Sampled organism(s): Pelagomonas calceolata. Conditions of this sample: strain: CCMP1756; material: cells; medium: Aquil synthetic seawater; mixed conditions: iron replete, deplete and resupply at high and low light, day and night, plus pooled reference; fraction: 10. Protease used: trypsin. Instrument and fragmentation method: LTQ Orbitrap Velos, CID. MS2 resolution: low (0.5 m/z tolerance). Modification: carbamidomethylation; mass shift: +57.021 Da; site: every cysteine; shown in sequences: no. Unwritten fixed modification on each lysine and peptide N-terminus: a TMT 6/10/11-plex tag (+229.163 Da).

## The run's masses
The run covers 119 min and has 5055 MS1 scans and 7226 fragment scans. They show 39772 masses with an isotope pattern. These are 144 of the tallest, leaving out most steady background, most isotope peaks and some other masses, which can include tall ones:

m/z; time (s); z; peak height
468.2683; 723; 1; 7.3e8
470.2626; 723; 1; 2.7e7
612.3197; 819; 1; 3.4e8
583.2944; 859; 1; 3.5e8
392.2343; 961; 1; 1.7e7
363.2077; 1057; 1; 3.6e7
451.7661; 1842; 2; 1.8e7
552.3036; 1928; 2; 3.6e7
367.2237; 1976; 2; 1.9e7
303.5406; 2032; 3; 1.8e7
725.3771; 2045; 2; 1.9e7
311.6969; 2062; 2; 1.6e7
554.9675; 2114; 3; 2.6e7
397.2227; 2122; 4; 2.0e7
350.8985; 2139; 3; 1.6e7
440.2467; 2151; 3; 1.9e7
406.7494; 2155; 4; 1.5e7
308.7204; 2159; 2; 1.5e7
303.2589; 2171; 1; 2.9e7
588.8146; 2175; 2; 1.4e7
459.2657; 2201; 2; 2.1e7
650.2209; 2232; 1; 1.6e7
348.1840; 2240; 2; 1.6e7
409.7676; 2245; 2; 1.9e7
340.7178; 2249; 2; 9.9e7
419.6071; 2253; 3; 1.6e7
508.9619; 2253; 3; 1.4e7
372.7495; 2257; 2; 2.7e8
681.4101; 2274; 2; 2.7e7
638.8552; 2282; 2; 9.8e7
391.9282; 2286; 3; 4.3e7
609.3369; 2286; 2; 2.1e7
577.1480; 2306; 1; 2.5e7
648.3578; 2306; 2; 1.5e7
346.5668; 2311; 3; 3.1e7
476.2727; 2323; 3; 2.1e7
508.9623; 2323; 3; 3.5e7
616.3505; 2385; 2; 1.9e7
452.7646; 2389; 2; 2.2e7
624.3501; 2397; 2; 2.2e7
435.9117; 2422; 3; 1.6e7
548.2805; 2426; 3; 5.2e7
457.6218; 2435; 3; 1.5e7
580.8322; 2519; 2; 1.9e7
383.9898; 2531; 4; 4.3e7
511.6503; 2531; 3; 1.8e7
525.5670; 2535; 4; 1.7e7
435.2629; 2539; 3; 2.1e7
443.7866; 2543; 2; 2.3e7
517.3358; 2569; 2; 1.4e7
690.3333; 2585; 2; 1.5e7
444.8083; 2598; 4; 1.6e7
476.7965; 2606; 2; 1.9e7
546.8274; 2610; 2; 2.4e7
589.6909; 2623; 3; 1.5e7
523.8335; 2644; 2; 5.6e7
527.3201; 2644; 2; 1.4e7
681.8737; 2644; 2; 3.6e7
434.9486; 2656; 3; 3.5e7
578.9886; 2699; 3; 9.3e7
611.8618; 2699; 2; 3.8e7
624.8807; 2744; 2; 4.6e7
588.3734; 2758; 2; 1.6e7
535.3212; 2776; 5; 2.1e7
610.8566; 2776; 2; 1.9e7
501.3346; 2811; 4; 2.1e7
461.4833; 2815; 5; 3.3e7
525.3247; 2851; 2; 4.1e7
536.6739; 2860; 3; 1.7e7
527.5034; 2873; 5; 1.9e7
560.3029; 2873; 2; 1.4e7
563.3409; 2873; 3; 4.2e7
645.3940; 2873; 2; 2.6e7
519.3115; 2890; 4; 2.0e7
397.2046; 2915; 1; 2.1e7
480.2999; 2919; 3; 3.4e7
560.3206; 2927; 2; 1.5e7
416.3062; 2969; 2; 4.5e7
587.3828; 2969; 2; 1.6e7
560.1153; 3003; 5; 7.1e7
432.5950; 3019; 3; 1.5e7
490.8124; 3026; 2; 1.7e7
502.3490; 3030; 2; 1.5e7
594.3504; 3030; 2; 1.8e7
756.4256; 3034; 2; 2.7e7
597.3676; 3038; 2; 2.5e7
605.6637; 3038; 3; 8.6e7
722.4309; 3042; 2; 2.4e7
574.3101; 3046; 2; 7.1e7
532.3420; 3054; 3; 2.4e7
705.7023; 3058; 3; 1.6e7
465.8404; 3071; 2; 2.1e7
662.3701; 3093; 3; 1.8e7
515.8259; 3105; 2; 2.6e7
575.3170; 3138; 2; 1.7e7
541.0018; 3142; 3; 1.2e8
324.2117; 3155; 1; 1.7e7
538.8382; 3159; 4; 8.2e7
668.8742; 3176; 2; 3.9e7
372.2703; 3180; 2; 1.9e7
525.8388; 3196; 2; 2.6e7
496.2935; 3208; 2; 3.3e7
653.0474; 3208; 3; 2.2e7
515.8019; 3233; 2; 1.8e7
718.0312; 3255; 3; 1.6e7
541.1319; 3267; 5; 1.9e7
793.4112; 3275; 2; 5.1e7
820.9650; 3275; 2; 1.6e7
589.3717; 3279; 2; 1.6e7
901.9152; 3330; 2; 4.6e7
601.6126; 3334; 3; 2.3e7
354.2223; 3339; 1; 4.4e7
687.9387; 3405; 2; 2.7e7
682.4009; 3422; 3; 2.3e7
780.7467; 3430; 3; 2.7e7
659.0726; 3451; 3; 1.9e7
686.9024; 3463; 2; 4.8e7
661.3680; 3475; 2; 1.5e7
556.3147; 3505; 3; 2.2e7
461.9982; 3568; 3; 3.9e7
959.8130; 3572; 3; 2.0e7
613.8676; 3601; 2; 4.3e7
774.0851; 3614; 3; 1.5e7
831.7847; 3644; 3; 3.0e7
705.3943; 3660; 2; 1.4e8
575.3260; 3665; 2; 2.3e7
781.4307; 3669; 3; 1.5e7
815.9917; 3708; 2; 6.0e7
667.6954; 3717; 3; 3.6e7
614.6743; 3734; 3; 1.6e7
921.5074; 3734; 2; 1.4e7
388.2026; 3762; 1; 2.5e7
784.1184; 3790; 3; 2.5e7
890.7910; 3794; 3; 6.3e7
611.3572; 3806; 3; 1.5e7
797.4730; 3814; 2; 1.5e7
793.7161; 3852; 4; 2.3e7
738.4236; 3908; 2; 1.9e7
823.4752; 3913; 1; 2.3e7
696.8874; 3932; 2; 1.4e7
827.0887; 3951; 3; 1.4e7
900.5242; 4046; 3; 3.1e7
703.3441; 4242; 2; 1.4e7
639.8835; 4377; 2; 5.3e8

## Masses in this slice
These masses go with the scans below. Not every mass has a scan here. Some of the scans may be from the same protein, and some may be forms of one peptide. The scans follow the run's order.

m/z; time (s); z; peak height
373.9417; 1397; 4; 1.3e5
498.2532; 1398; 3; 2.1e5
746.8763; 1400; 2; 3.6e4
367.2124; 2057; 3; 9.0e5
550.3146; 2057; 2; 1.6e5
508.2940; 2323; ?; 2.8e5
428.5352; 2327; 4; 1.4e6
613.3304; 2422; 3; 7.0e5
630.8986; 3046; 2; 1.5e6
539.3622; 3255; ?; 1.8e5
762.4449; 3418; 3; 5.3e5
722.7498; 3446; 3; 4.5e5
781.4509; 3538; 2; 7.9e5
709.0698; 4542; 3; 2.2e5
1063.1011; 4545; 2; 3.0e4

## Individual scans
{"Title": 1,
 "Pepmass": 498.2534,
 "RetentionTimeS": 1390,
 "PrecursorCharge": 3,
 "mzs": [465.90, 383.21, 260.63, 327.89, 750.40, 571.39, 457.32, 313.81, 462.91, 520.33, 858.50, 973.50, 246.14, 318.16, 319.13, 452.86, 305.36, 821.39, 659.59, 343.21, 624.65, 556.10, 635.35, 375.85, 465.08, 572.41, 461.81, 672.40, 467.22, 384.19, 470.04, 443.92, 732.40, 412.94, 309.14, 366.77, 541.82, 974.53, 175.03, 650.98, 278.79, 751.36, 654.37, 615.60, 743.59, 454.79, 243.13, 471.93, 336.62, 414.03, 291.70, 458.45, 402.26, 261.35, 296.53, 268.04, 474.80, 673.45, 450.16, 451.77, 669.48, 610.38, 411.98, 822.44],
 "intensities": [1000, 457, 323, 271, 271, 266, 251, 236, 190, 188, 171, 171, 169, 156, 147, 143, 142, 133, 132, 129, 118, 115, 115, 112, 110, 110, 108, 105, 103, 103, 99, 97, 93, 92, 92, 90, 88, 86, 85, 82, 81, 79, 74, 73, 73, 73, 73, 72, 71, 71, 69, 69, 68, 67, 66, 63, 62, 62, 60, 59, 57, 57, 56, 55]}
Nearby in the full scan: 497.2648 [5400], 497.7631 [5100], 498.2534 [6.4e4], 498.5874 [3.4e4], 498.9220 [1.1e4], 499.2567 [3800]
Peptide call: INNTADDHHAR, 99%
From: Very-long-chain (3R)-3-hydroxyacyl-CoA dehydratase (PECAL_5P20810, A0A8J2X3J0)
Labelled peaks:
| m/z | ion |
|---|---|
| 175.03 | y1 |
| 246.14 | y2 |
| 260.63 | y4++ |
| 318.16 | y5++ |
| 343.21 | b1 |
| 375.85 | y6++ |
| 383.21 | y3 |
| 384.19 | y3 isotope |
| 402.26 | y7-H2O++ |
| 452.86 | y8-H2O++ |
| 457.32 | b2 |
| 458.45 | b2 isotope |
| 461.81 | y8++ |
| 520.33 | y4 |
| 556.10 | b8++ |
| 571.39 | b3 |
| 572.41 | b3 isotope |
| 624.65 | b9++ |
| 635.35 | y5 |
| 650.98 | b10-H2O++ |
| 654.37 | b4-H2O |
| 672.40 | b4 |
| 743.59 | b5 |
| 750.40 | y6 |
| 751.36 | y6 isotope |
| 821.39 | y7 |
| 822.44 | y7 isotope |
| 858.50 | b6 |
| 973.50 | b7 |
| 974.53 | b7 isotope |

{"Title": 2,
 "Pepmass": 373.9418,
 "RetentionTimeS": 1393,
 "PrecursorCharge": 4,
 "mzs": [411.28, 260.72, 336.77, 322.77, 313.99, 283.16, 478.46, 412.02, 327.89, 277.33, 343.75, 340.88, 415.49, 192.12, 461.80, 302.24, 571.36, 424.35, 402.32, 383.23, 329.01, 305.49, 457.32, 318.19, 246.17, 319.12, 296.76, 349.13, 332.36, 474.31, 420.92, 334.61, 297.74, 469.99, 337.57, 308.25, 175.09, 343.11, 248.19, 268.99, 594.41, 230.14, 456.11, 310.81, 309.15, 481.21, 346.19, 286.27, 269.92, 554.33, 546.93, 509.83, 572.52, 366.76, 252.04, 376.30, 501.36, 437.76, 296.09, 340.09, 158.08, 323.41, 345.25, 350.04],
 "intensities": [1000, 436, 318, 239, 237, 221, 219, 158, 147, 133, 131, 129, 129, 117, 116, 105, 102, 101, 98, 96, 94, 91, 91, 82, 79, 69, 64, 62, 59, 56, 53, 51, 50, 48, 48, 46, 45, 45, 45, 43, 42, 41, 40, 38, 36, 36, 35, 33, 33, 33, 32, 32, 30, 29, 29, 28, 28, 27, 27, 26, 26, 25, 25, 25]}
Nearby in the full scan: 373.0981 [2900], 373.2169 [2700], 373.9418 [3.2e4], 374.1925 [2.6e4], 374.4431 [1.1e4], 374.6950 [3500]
Same neutral mass as scan 1, at another charge and at about the same time. Shared peaks include scan 1's b2, b3, y1, y2, y3, y4++, y5++ and y8++.
Peptide call: INNTADDHHAR, 99%
From: Very-long-chain (3R)-3-hydroxyacyl-CoA dehydratase (PECAL_5P20810, A0A8J2X3J0)
Labelled peaks:
| m/z | ion |
|---|---|
| 175.09 | y1 |
| 192.12 | y3++ |
| 246.17 | y2 |
| 260.72 | y4++ |
| 318.19 | y5++ |
| 336.77 | b4++ |
| 383.23 | y3 |
| 402.32 | y7-H2O++ |
| 411.28 | y7++ |
| 457.32 | b2 |
| 461.80 | y8++ |
| 478.46 | b7-H2O++ |
| 571.36 | b3 |
| 572.52 | b3 isotope |

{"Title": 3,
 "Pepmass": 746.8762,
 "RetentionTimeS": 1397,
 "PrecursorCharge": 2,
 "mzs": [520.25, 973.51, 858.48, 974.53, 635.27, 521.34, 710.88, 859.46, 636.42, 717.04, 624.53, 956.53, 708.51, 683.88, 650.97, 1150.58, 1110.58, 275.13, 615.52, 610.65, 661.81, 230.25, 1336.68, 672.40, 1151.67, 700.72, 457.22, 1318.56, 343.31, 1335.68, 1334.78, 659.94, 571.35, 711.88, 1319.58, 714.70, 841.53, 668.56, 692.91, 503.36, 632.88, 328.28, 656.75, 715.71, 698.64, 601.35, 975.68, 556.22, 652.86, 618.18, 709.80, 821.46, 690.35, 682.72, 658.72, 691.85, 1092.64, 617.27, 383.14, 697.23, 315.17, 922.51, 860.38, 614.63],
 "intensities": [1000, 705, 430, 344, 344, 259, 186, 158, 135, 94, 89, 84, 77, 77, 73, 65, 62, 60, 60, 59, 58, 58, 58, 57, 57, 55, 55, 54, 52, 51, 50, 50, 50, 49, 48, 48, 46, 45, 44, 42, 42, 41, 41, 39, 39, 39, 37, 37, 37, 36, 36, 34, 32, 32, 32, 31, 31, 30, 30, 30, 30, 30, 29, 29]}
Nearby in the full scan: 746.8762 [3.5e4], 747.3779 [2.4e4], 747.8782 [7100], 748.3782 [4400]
The same neutral mass as scan 2, at another charge and at about the same time. The peaks in common include scan 2's b2, b3 and y3.
Peptide call: INNTADDHHAR, 99%
From: Very-long-chain (3R)-3-hydroxyacyl-CoA dehydratase (PECAL_5P20810, A0A8J2X3J0)
Labelled peaks:
| m/z | ion |
|---|---|
| 343.31 | b1 |
| 383.14 | y3 |
| 457.22 | b2 |
| 503.36 | y4-NH3 |
| 520.25 | y4 |
| 521.34 | y4 isotope |
| 571.35 | b3 |
| 617.27 | y5-H2O |
| 624.53 | b9++ |
| 635.27 | y5 |
| 636.42 | y5 isotope |
| 672.40 | b4 |
| 821.46 | y7 |
| 841.53 | b6-NH3 |
| 858.48 | b6 |
| 859.46 | b6 isotope |
| 922.51 | y8 |
| 956.53 | b7-NH3 |
| 973.51 | b7 |
| 974.53 | b7 isotope |
| 1092.64 | b8-H2O |
| 1110.58 | b8 |
| 1150.58 | y10 |
| 1151.67 | y10 isotope |
| 1318.56 | b10 |
| 1319.58 | b10 isotope |

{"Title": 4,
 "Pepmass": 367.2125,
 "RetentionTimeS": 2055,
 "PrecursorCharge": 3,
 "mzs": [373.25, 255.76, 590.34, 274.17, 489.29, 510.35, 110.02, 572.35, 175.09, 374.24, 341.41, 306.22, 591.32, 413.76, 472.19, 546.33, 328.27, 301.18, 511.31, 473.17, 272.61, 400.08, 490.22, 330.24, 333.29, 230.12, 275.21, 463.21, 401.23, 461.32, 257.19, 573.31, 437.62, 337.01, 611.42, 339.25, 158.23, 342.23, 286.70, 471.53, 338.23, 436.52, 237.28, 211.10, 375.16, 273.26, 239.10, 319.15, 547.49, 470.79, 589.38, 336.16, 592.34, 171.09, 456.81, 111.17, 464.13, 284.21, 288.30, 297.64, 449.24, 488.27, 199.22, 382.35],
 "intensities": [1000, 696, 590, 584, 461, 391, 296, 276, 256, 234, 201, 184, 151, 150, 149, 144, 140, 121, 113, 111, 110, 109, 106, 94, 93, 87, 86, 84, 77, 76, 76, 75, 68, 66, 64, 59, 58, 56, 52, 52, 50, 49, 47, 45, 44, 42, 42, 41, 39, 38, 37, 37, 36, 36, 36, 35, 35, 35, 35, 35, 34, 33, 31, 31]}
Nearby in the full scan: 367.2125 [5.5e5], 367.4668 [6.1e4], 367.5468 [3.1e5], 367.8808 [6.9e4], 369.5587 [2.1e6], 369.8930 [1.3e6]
Peptide call: AGMTHVVR, 99%
From: 50S ribosomal protein L3, chloroplastic (PECAL_3P16720, A0A8J2SH30)
Labelled peaks:
| m/z | ion |
|---|---|
| 110.02 | imm(H) |
| 175.09 | y1 |
| 255.76 | y4++ |
| 257.19 | y2-NH3 |
| 274.17 | y2 |
| 301.18 | b1 |
| 306.22 | y5++ |
| 330.24 | a2 |
| 373.25 | y3 |
| 374.24 | y3 isotope |
| 400.08 | y7++ |
| 413.76 | b6++ |
| 463.21 | b7++ |
| 489.29 | b3 |
| 490.22 | b3 isotope |
| 510.35 | y4 |
| 511.31 | y4 isotope |
| 590.34 | b4 |
| 591.32 | b4 isotope |
| 611.42 | y5 |

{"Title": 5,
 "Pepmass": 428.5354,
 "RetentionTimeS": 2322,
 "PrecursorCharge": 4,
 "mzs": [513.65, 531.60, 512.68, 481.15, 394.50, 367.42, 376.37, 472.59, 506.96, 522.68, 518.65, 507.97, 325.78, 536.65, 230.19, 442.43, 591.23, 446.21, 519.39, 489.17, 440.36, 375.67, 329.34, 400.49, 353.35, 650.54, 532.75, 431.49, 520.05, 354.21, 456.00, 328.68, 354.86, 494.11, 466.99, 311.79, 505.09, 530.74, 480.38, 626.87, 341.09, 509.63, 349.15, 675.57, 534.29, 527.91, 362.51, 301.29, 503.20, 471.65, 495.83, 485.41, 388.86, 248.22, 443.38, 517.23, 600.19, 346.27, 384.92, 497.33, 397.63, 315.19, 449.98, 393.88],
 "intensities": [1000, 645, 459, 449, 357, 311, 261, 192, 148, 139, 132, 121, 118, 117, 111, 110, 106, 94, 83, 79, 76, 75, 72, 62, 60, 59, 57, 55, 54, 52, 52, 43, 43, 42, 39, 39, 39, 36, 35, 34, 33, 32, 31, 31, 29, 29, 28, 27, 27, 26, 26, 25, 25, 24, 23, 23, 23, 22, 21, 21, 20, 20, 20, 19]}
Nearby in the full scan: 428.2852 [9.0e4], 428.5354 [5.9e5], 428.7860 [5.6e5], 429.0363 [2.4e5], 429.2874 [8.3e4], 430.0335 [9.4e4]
Peptide call: VIAHTQVKK, 99%
From: 50S ribosomal protein L3, chloroplastic (PECAL_3P16720, A0A8J2SH30)
Labelled peaks:
| m/z | ion |
|---|---|
| 325.78 | b4++ |
| 329.34 | b1 |
| 367.42 | y2++ or b5-H2O++ |
| 376.37 | y1 |
| 442.43 | b2 |
| 443.38 | b2 isotope |
| 446.21 | b8+++ |
| 481.15 | y4++ |
| 513.65 | b3 |
| 522.68 | y5-H2O++ |
| 531.60 | y5++ |
| 650.54 | b4 |

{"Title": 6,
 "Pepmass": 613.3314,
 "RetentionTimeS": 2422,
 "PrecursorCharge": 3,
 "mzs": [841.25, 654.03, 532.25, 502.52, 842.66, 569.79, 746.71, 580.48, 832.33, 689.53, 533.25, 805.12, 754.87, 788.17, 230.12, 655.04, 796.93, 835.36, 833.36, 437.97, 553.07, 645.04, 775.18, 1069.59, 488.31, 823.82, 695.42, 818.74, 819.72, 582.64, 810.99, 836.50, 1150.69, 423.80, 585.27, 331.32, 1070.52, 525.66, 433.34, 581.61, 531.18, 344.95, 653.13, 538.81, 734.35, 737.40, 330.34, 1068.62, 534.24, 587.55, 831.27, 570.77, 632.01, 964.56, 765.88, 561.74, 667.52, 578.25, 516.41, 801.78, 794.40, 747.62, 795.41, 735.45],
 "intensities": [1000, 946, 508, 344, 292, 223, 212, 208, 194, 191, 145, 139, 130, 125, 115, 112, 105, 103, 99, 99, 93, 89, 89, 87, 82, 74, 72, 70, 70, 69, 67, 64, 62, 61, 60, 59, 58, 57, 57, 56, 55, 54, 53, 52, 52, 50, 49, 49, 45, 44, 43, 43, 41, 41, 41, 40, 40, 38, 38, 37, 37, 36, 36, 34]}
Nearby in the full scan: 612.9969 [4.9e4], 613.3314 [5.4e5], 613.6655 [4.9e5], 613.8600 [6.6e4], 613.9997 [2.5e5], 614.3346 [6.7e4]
Peptide call: TKWETSDANTAR, 99%
From: BCNT-C domain-containing protein (PCAL00307_LOCUS8767, A0A7S3ZTB3)
Labelled peaks:
| m/z | ion |
|---|---|
| 331.32 | b1 |
| 437.97 | b3++ |
| 502.52 | b4++ |
| 532.25 | y5 |
| 533.25 | y5 isotope |
| 553.07 | b5++ |
| 645.04 | b7-H2O++ |
| 654.03 | b7++ |
| 689.53 | b8++ |
| 734.35 | y7 |
| 746.71 | b9++ |
| 754.87 | y11++ |
| 788.17 | b10-H2O++ |
| 796.93 | b10++ |
| 832.33 | b11++ |
| 835.36 | y8 |
| 836.50 | y8 isotope |
| 964.56 | y9 |
| 1150.69 | y10 |

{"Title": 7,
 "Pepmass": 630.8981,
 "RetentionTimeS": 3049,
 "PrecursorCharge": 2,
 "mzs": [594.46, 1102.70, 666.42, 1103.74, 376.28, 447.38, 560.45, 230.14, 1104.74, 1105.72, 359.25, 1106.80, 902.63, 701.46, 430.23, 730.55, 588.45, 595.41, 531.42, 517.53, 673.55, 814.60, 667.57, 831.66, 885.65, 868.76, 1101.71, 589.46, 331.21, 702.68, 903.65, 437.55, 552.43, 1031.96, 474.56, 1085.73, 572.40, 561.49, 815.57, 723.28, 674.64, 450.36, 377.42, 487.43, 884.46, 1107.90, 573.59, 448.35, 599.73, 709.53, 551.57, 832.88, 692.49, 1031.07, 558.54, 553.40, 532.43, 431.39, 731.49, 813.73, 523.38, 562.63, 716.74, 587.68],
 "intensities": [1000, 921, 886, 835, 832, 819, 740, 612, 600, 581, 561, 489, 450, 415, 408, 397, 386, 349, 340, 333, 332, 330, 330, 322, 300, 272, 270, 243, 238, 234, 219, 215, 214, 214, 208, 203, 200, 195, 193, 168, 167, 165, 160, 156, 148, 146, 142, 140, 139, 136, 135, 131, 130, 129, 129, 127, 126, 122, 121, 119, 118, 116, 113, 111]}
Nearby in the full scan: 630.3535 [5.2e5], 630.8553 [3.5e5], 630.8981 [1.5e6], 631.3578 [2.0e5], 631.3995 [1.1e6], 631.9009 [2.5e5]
Peptide call: EATGILAK, 99%
From: Orotidine 5'-phosphate decarboxylase (PCAL00307_LOCUS20391, A0A7S4A676)
Labelled peaks:
| m/z | ion |
|---|---|
| 331.21 | a1 |
| 359.25 | b1 |
| 376.28 | y1 |
| 377.42 | y1 isotope |
| 430.23 | b2 |
| 431.39 | b2 isotope |
| 447.38 | y2 |
| 448.35 | y2 isotope |
| 531.42 | b3 |
| 532.43 | b3 isotope |
| 560.45 | y3 |
| 561.49 | y3 isotope |
| 588.45 | b4 |
| 673.55 | y4 |
| 674.64 | y4 isotope |
| 701.46 | b5 |
| 730.55 | y5 |
| 731.49 | y5 isotope |
| 814.60 | b6 |
| 815.57 | b6 isotope |
| 831.66 | y6 |
| 885.65 | b7 |
| 902.63 | y7 |
| 903.65 | y7 isotope |

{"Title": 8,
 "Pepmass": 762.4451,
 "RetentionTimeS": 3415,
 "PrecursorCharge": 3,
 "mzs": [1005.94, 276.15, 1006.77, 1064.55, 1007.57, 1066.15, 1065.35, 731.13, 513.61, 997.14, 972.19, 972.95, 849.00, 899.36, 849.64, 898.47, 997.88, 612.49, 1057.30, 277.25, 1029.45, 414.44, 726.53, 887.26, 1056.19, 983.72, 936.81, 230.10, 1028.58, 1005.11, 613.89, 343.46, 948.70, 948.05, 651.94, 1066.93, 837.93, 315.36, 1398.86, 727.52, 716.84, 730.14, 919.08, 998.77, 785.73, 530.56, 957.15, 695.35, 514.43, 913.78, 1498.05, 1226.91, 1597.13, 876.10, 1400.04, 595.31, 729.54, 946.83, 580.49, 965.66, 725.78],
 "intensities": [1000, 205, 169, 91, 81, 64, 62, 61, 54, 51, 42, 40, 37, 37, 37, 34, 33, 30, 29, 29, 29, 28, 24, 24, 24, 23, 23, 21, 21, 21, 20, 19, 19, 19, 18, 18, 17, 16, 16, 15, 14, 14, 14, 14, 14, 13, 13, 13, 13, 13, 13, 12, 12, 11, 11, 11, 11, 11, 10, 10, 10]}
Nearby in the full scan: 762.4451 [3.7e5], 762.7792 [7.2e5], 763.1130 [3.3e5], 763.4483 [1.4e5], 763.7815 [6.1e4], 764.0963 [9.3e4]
Peptide call: LAVVNQENELKVVDTR, 99%
From: Intraflagellar transport protein 122 homolog (PECAL_2P08390, A0A8J2WGR4)
Labelled peaks:
| m/z | ion |
|---|---|
| 276.15 | y2 |
| 414.44 | b2 |
| 513.61 | b3 |
| 514.43 | b3 isotope |
| 612.49 | b4 |
| 613.89 | b9++ |
| 726.53 | b5 |
| 849.00 | b11++ |
| 887.26 | y13++ |
| 898.47 | b12++ |
| 936.81 | y14++ |
| 972.19 | y15++ |
| 983.72 | b7 |
| 1005.94 | b14++ |
| 1056.19 | b15++ |

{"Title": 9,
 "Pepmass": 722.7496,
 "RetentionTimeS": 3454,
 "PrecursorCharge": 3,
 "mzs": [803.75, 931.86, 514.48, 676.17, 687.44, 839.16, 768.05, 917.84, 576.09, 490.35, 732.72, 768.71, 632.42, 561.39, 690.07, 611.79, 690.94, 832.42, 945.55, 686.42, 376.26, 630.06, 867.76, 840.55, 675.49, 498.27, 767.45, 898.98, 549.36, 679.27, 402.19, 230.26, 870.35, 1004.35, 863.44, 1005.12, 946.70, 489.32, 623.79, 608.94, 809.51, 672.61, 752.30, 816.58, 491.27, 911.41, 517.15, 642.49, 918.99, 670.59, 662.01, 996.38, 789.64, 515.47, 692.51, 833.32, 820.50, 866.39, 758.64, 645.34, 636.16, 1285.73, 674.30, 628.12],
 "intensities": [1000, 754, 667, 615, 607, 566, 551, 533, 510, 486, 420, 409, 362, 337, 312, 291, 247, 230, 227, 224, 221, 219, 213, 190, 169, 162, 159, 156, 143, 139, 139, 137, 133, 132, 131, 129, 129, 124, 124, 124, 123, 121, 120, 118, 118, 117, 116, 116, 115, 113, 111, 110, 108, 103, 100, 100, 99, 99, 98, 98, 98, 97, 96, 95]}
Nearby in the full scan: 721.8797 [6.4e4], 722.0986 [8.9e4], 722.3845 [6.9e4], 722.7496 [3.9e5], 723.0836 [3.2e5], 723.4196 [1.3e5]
Peptide call: TKAEFDAELAAAGGK, 99%
From: Thioredoxin (PCAL00307_LOCUS10064, A0A7S4E792)
Labelled peaks:
| m/z | ion |
|---|---|
| 376.26 | y1 |
| 490.35 | y3 |
| 491.27 | y3 isotope |
| 561.39 | y4 |
| 576.09 | b6++ |
| 632.42 | y5 |
| 676.17 | b8++ |
| 686.42 | y6-NH3 |
| 732.72 | b9++ |
| 768.05 | b10++ |
| 803.75 | b11++ |
| 816.58 | y7 |
| 839.16 | b12++ |
| 867.76 | b13++ |
| 945.55 | y8 |
| 946.70 | y8 isotope |

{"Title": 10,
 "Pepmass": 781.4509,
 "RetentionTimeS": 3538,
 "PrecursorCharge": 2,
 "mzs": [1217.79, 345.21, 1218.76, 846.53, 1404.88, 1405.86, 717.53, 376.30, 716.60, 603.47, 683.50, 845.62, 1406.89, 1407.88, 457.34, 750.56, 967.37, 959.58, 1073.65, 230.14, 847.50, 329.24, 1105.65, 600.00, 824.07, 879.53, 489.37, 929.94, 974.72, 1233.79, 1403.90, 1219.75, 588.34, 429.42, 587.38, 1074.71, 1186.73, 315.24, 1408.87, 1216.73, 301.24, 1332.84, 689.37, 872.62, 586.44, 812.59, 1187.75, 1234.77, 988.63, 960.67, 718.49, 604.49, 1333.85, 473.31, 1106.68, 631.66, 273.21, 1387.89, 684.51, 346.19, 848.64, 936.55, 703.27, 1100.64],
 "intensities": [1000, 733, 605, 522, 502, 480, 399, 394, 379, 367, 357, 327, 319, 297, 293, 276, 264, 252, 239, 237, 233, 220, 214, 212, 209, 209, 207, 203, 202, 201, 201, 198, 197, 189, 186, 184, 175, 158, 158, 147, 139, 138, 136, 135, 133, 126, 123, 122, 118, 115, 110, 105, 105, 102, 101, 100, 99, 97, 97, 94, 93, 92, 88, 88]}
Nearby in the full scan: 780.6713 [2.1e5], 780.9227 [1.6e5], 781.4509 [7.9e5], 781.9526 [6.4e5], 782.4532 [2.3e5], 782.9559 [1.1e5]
Peptide call: VQMEEINLK, 99%
From: 50S ribosomal protein L3, chloroplastic (PECAL_3P16720, A0A8J2SH30)
Labelled peaks:
| m/z | ion |
|---|---|
| 301.24 | a1 |
| 329.24 | b1 |
| 376.30 | y1 |
| 429.42 | a2 |
| 457.34 | b2 |
| 489.37 | y2 |
| 586.44 | y3-NH3 |
| 588.34 | b3 |
| 603.47 | y3 |
| 604.49 | y3 isotope |
| 716.60 | y4 |
| 717.53 | b4 |
| 718.49 | b4 isotope |
| 845.62 | y5 |
| 846.53 | b5 |
| 847.50 | b5 isotope |
| 959.58 | b6 |
| 960.67 | b6 isotope |
| 974.72 | y6 |
| 1073.65 | b7 |
| 1074.71 | b7 isotope |
| 1105.65 | y7 |
| 1106.68 | y7 isotope |
| 1186.73 | b8 |
| 1187.75 | b8 isotope |
| 1216.73 | y8-NH3 |
| 1233.79 | y8 |
| 1234.77 | y8 isotope |

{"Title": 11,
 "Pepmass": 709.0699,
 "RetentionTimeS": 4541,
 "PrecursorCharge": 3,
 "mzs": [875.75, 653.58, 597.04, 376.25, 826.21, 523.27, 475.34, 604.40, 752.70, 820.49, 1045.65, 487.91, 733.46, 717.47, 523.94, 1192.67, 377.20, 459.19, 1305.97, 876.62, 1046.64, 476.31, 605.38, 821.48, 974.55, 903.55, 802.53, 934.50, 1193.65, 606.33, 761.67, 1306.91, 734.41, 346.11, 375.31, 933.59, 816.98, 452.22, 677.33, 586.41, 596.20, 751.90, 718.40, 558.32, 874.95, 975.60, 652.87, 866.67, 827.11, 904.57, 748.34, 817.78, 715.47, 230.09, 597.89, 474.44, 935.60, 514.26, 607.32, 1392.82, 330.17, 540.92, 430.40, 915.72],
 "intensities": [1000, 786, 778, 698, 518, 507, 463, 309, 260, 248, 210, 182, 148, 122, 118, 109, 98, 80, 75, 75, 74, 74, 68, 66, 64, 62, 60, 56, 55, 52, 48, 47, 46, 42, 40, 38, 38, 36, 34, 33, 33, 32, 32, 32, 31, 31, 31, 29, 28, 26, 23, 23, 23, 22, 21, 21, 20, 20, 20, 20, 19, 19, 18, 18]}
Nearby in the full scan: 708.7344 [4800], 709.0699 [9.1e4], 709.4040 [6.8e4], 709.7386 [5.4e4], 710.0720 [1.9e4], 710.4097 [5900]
Peptide call: SLSTVWAAFLSEEVK, 99%
From: 50S ribosomal protein L3, chloroplastic (PECAL_3P16720, A0A8J2SH30)
Labelled peaks:
| m/z | ion |
|---|---|
| 376.25 | y1 |
| 377.20 | y1 isotope |
| 430.40 | b2 |
| 475.34 | y2 |
| 476.31 | y2 isotope |
| 487.91 | b7++ |
| 523.27 | b8++ |
| 586.41 | y3-H2O |
| 597.04 | b9++ |
| 604.40 | y3 |
| 605.38 | y3 isotope |
| 653.58 | b10++ |
| 715.47 | y4-H2O |
| 717.47 | b5 |
| 718.40 | b5 isotope |
| 733.46 | y4 |
| 734.41 | y4 isotope |
| 752.70 | b12-H2O++ |
| 761.67 | b12++ |
| 802.53 | y5-H2O |
| 816.98 | b13-H2O++ |
| 820.49 | y5 |
| 821.48 | y5 isotope |
| 826.21 | b13++ |
| 866.67 | b14-H2O++ |
| 875.75 | b14++ |
| 903.55 | b6 |
| 904.57 | b6 isotope |
| 933.59 | y6 |
| 974.55 | b7 |
| 975.60 | b7 isotope |
| 1045.65 | b8 |
| 1046.64 | b8 isotope |
| 1192.67 | b9 |
| 1193.65 | b9 isotope |
| 1392.82 | b11 |

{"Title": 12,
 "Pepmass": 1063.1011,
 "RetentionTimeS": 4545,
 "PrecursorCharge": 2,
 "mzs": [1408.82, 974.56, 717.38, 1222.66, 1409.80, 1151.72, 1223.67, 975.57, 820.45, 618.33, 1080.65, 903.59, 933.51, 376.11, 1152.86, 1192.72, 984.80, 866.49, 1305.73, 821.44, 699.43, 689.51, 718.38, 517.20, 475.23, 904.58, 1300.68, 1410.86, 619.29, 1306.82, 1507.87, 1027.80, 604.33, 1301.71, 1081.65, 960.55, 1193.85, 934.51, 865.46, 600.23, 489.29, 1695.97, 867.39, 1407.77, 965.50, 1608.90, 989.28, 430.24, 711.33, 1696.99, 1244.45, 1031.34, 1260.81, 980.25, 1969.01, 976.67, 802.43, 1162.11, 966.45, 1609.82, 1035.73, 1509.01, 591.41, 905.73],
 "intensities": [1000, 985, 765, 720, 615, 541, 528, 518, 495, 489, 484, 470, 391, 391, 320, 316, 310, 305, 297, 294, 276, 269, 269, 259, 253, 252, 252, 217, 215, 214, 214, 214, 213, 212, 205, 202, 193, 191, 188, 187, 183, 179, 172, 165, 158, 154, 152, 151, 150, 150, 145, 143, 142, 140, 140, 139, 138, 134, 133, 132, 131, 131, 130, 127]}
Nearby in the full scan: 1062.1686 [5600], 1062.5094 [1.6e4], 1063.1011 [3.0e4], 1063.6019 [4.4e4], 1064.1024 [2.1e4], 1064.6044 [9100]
Same neutral mass as scan 11, at another charge and at about the same time. Recurring here: scan 11's b6, b7, b9, y1, y2, y3, y5 and y6.
Peptide call: SLSTVWAAFLSEEVK, 99%
From: 50S ribosomal protein L3, chloroplastic (PECAL_3P16720, A0A8J2SH30)
Labelled peaks:
| m/z | ion |
|---|---|
| 376.11 | y1 |
| 430.24 | b2 |
| 475.23 | y2 |
| 489.29 | a3 |
| 517.20 | b3 |
| 600.23 | b4-H2O |
| 604.33 | y3 |
| 618.33 | b4 |
| 619.29 | b4 isotope |
| 689.51 | a5 |
| 699.43 | b5-H2O |
| 717.38 | b5 |
| 718.38 | b5 isotope |
| 802.43 | y5-H2O |
| 820.45 | y5 |
| 821.44 | y5 isotope |
| 903.59 | b6 |
| 904.58 | b6 isotope |
| 933.51 | y6 |
| 934.51 | y6 isotope |
| 974.56 | b7 |
| 975.57 | b7 isotope |
| 1080.65 | y7 |
| 1081.65 | y7 isotope |
| 1151.72 | y8 |
| 1152.86 | y8 isotope |
| 1192.72 | b9 |
| 1193.85 | b9 isotope |
| 1222.66 | y9 |
| 1223.67 | y9 isotope |
| 1305.73 | b10 |
| 1306.82 | b10 isotope |
| 1408.82 | y10 |
| 1409.80 | y10 isotope |
| 1507.87 | y11 |
| 1509.01 | y11 isotope |
| 1608.90 | y12 |
| 1609.82 | y12 isotope |
| 1695.97 | y13 |
| 1696.99 | y13 isotope |

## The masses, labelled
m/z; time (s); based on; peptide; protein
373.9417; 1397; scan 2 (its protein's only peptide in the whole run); INNTADDHHAR; Very-long-chain (3R)-3-hydroxyacyl-CoA dehydratase (A0A8J2X3J0) (rests on one peptide)
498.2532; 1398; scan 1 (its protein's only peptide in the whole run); INNTADDHHAR; Very-long-chain (3R)-3-hydroxyacyl-CoA dehydratase (A0A8J2X3J0) (rests on one peptide)
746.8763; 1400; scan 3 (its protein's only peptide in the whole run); INNTADDHHAR; Very-long-chain (3R)-3-hydroxyacyl-CoA dehydratase (A0A8J2X3J0) (rests on one peptide)
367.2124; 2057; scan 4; AGMTHVVR; 50S ribosomal protein L3, chloroplastic (A0A8J2SH30)
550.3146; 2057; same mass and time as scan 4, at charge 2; AGMTHVVR; 50S ribosomal protein L3, chloroplastic (A0A8J2SH30)
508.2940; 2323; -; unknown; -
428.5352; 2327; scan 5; VIAHTQVKK; 50S ribosomal protein L3, chloroplastic (A0A8J2SH30)
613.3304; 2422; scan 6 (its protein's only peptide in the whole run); TKWETSDANTAR; BCNT-C domain-containing protein (A0A7S3ZTB3) (rests on one peptide)
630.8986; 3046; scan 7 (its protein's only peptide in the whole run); EATGILAK; Orotidine 5'-phosphate decarboxylase (A0A7S4A676) (rests on one peptide)
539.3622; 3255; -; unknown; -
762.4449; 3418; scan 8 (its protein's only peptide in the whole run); LAVVNQENELKVVDTR; Intraflagellar transport protein 122 homolog (A0A8J2WGR4) (rests on one peptide)
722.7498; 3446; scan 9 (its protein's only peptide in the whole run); TKAEFDAELAAAGGK; Thioredoxin (A0A7S4E792) (rests on one peptide)
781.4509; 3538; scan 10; VQMEEINLK; 50S ribosomal protein L3, chloroplastic (A0A8J2SH30)
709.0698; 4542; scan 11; SLSTVWAAFLSEEVK; 50S ribosomal protein L3, chloroplastic (A0A8J2SH30)
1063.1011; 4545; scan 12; SLSTVWAAFLSEEVK; 50S ribosomal protein L3, chloroplastic (A0A8J2SH30)

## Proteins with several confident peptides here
- Scans 4, 5, 10, 11 and 12: 4 peptides of 50S ribosomal protein L3, chloroplastic (PECAL_3P16720, A0A8J2SH30). These scans cover residues 51-58, 101-115, 160-168 and 350-358 of its 390 residues.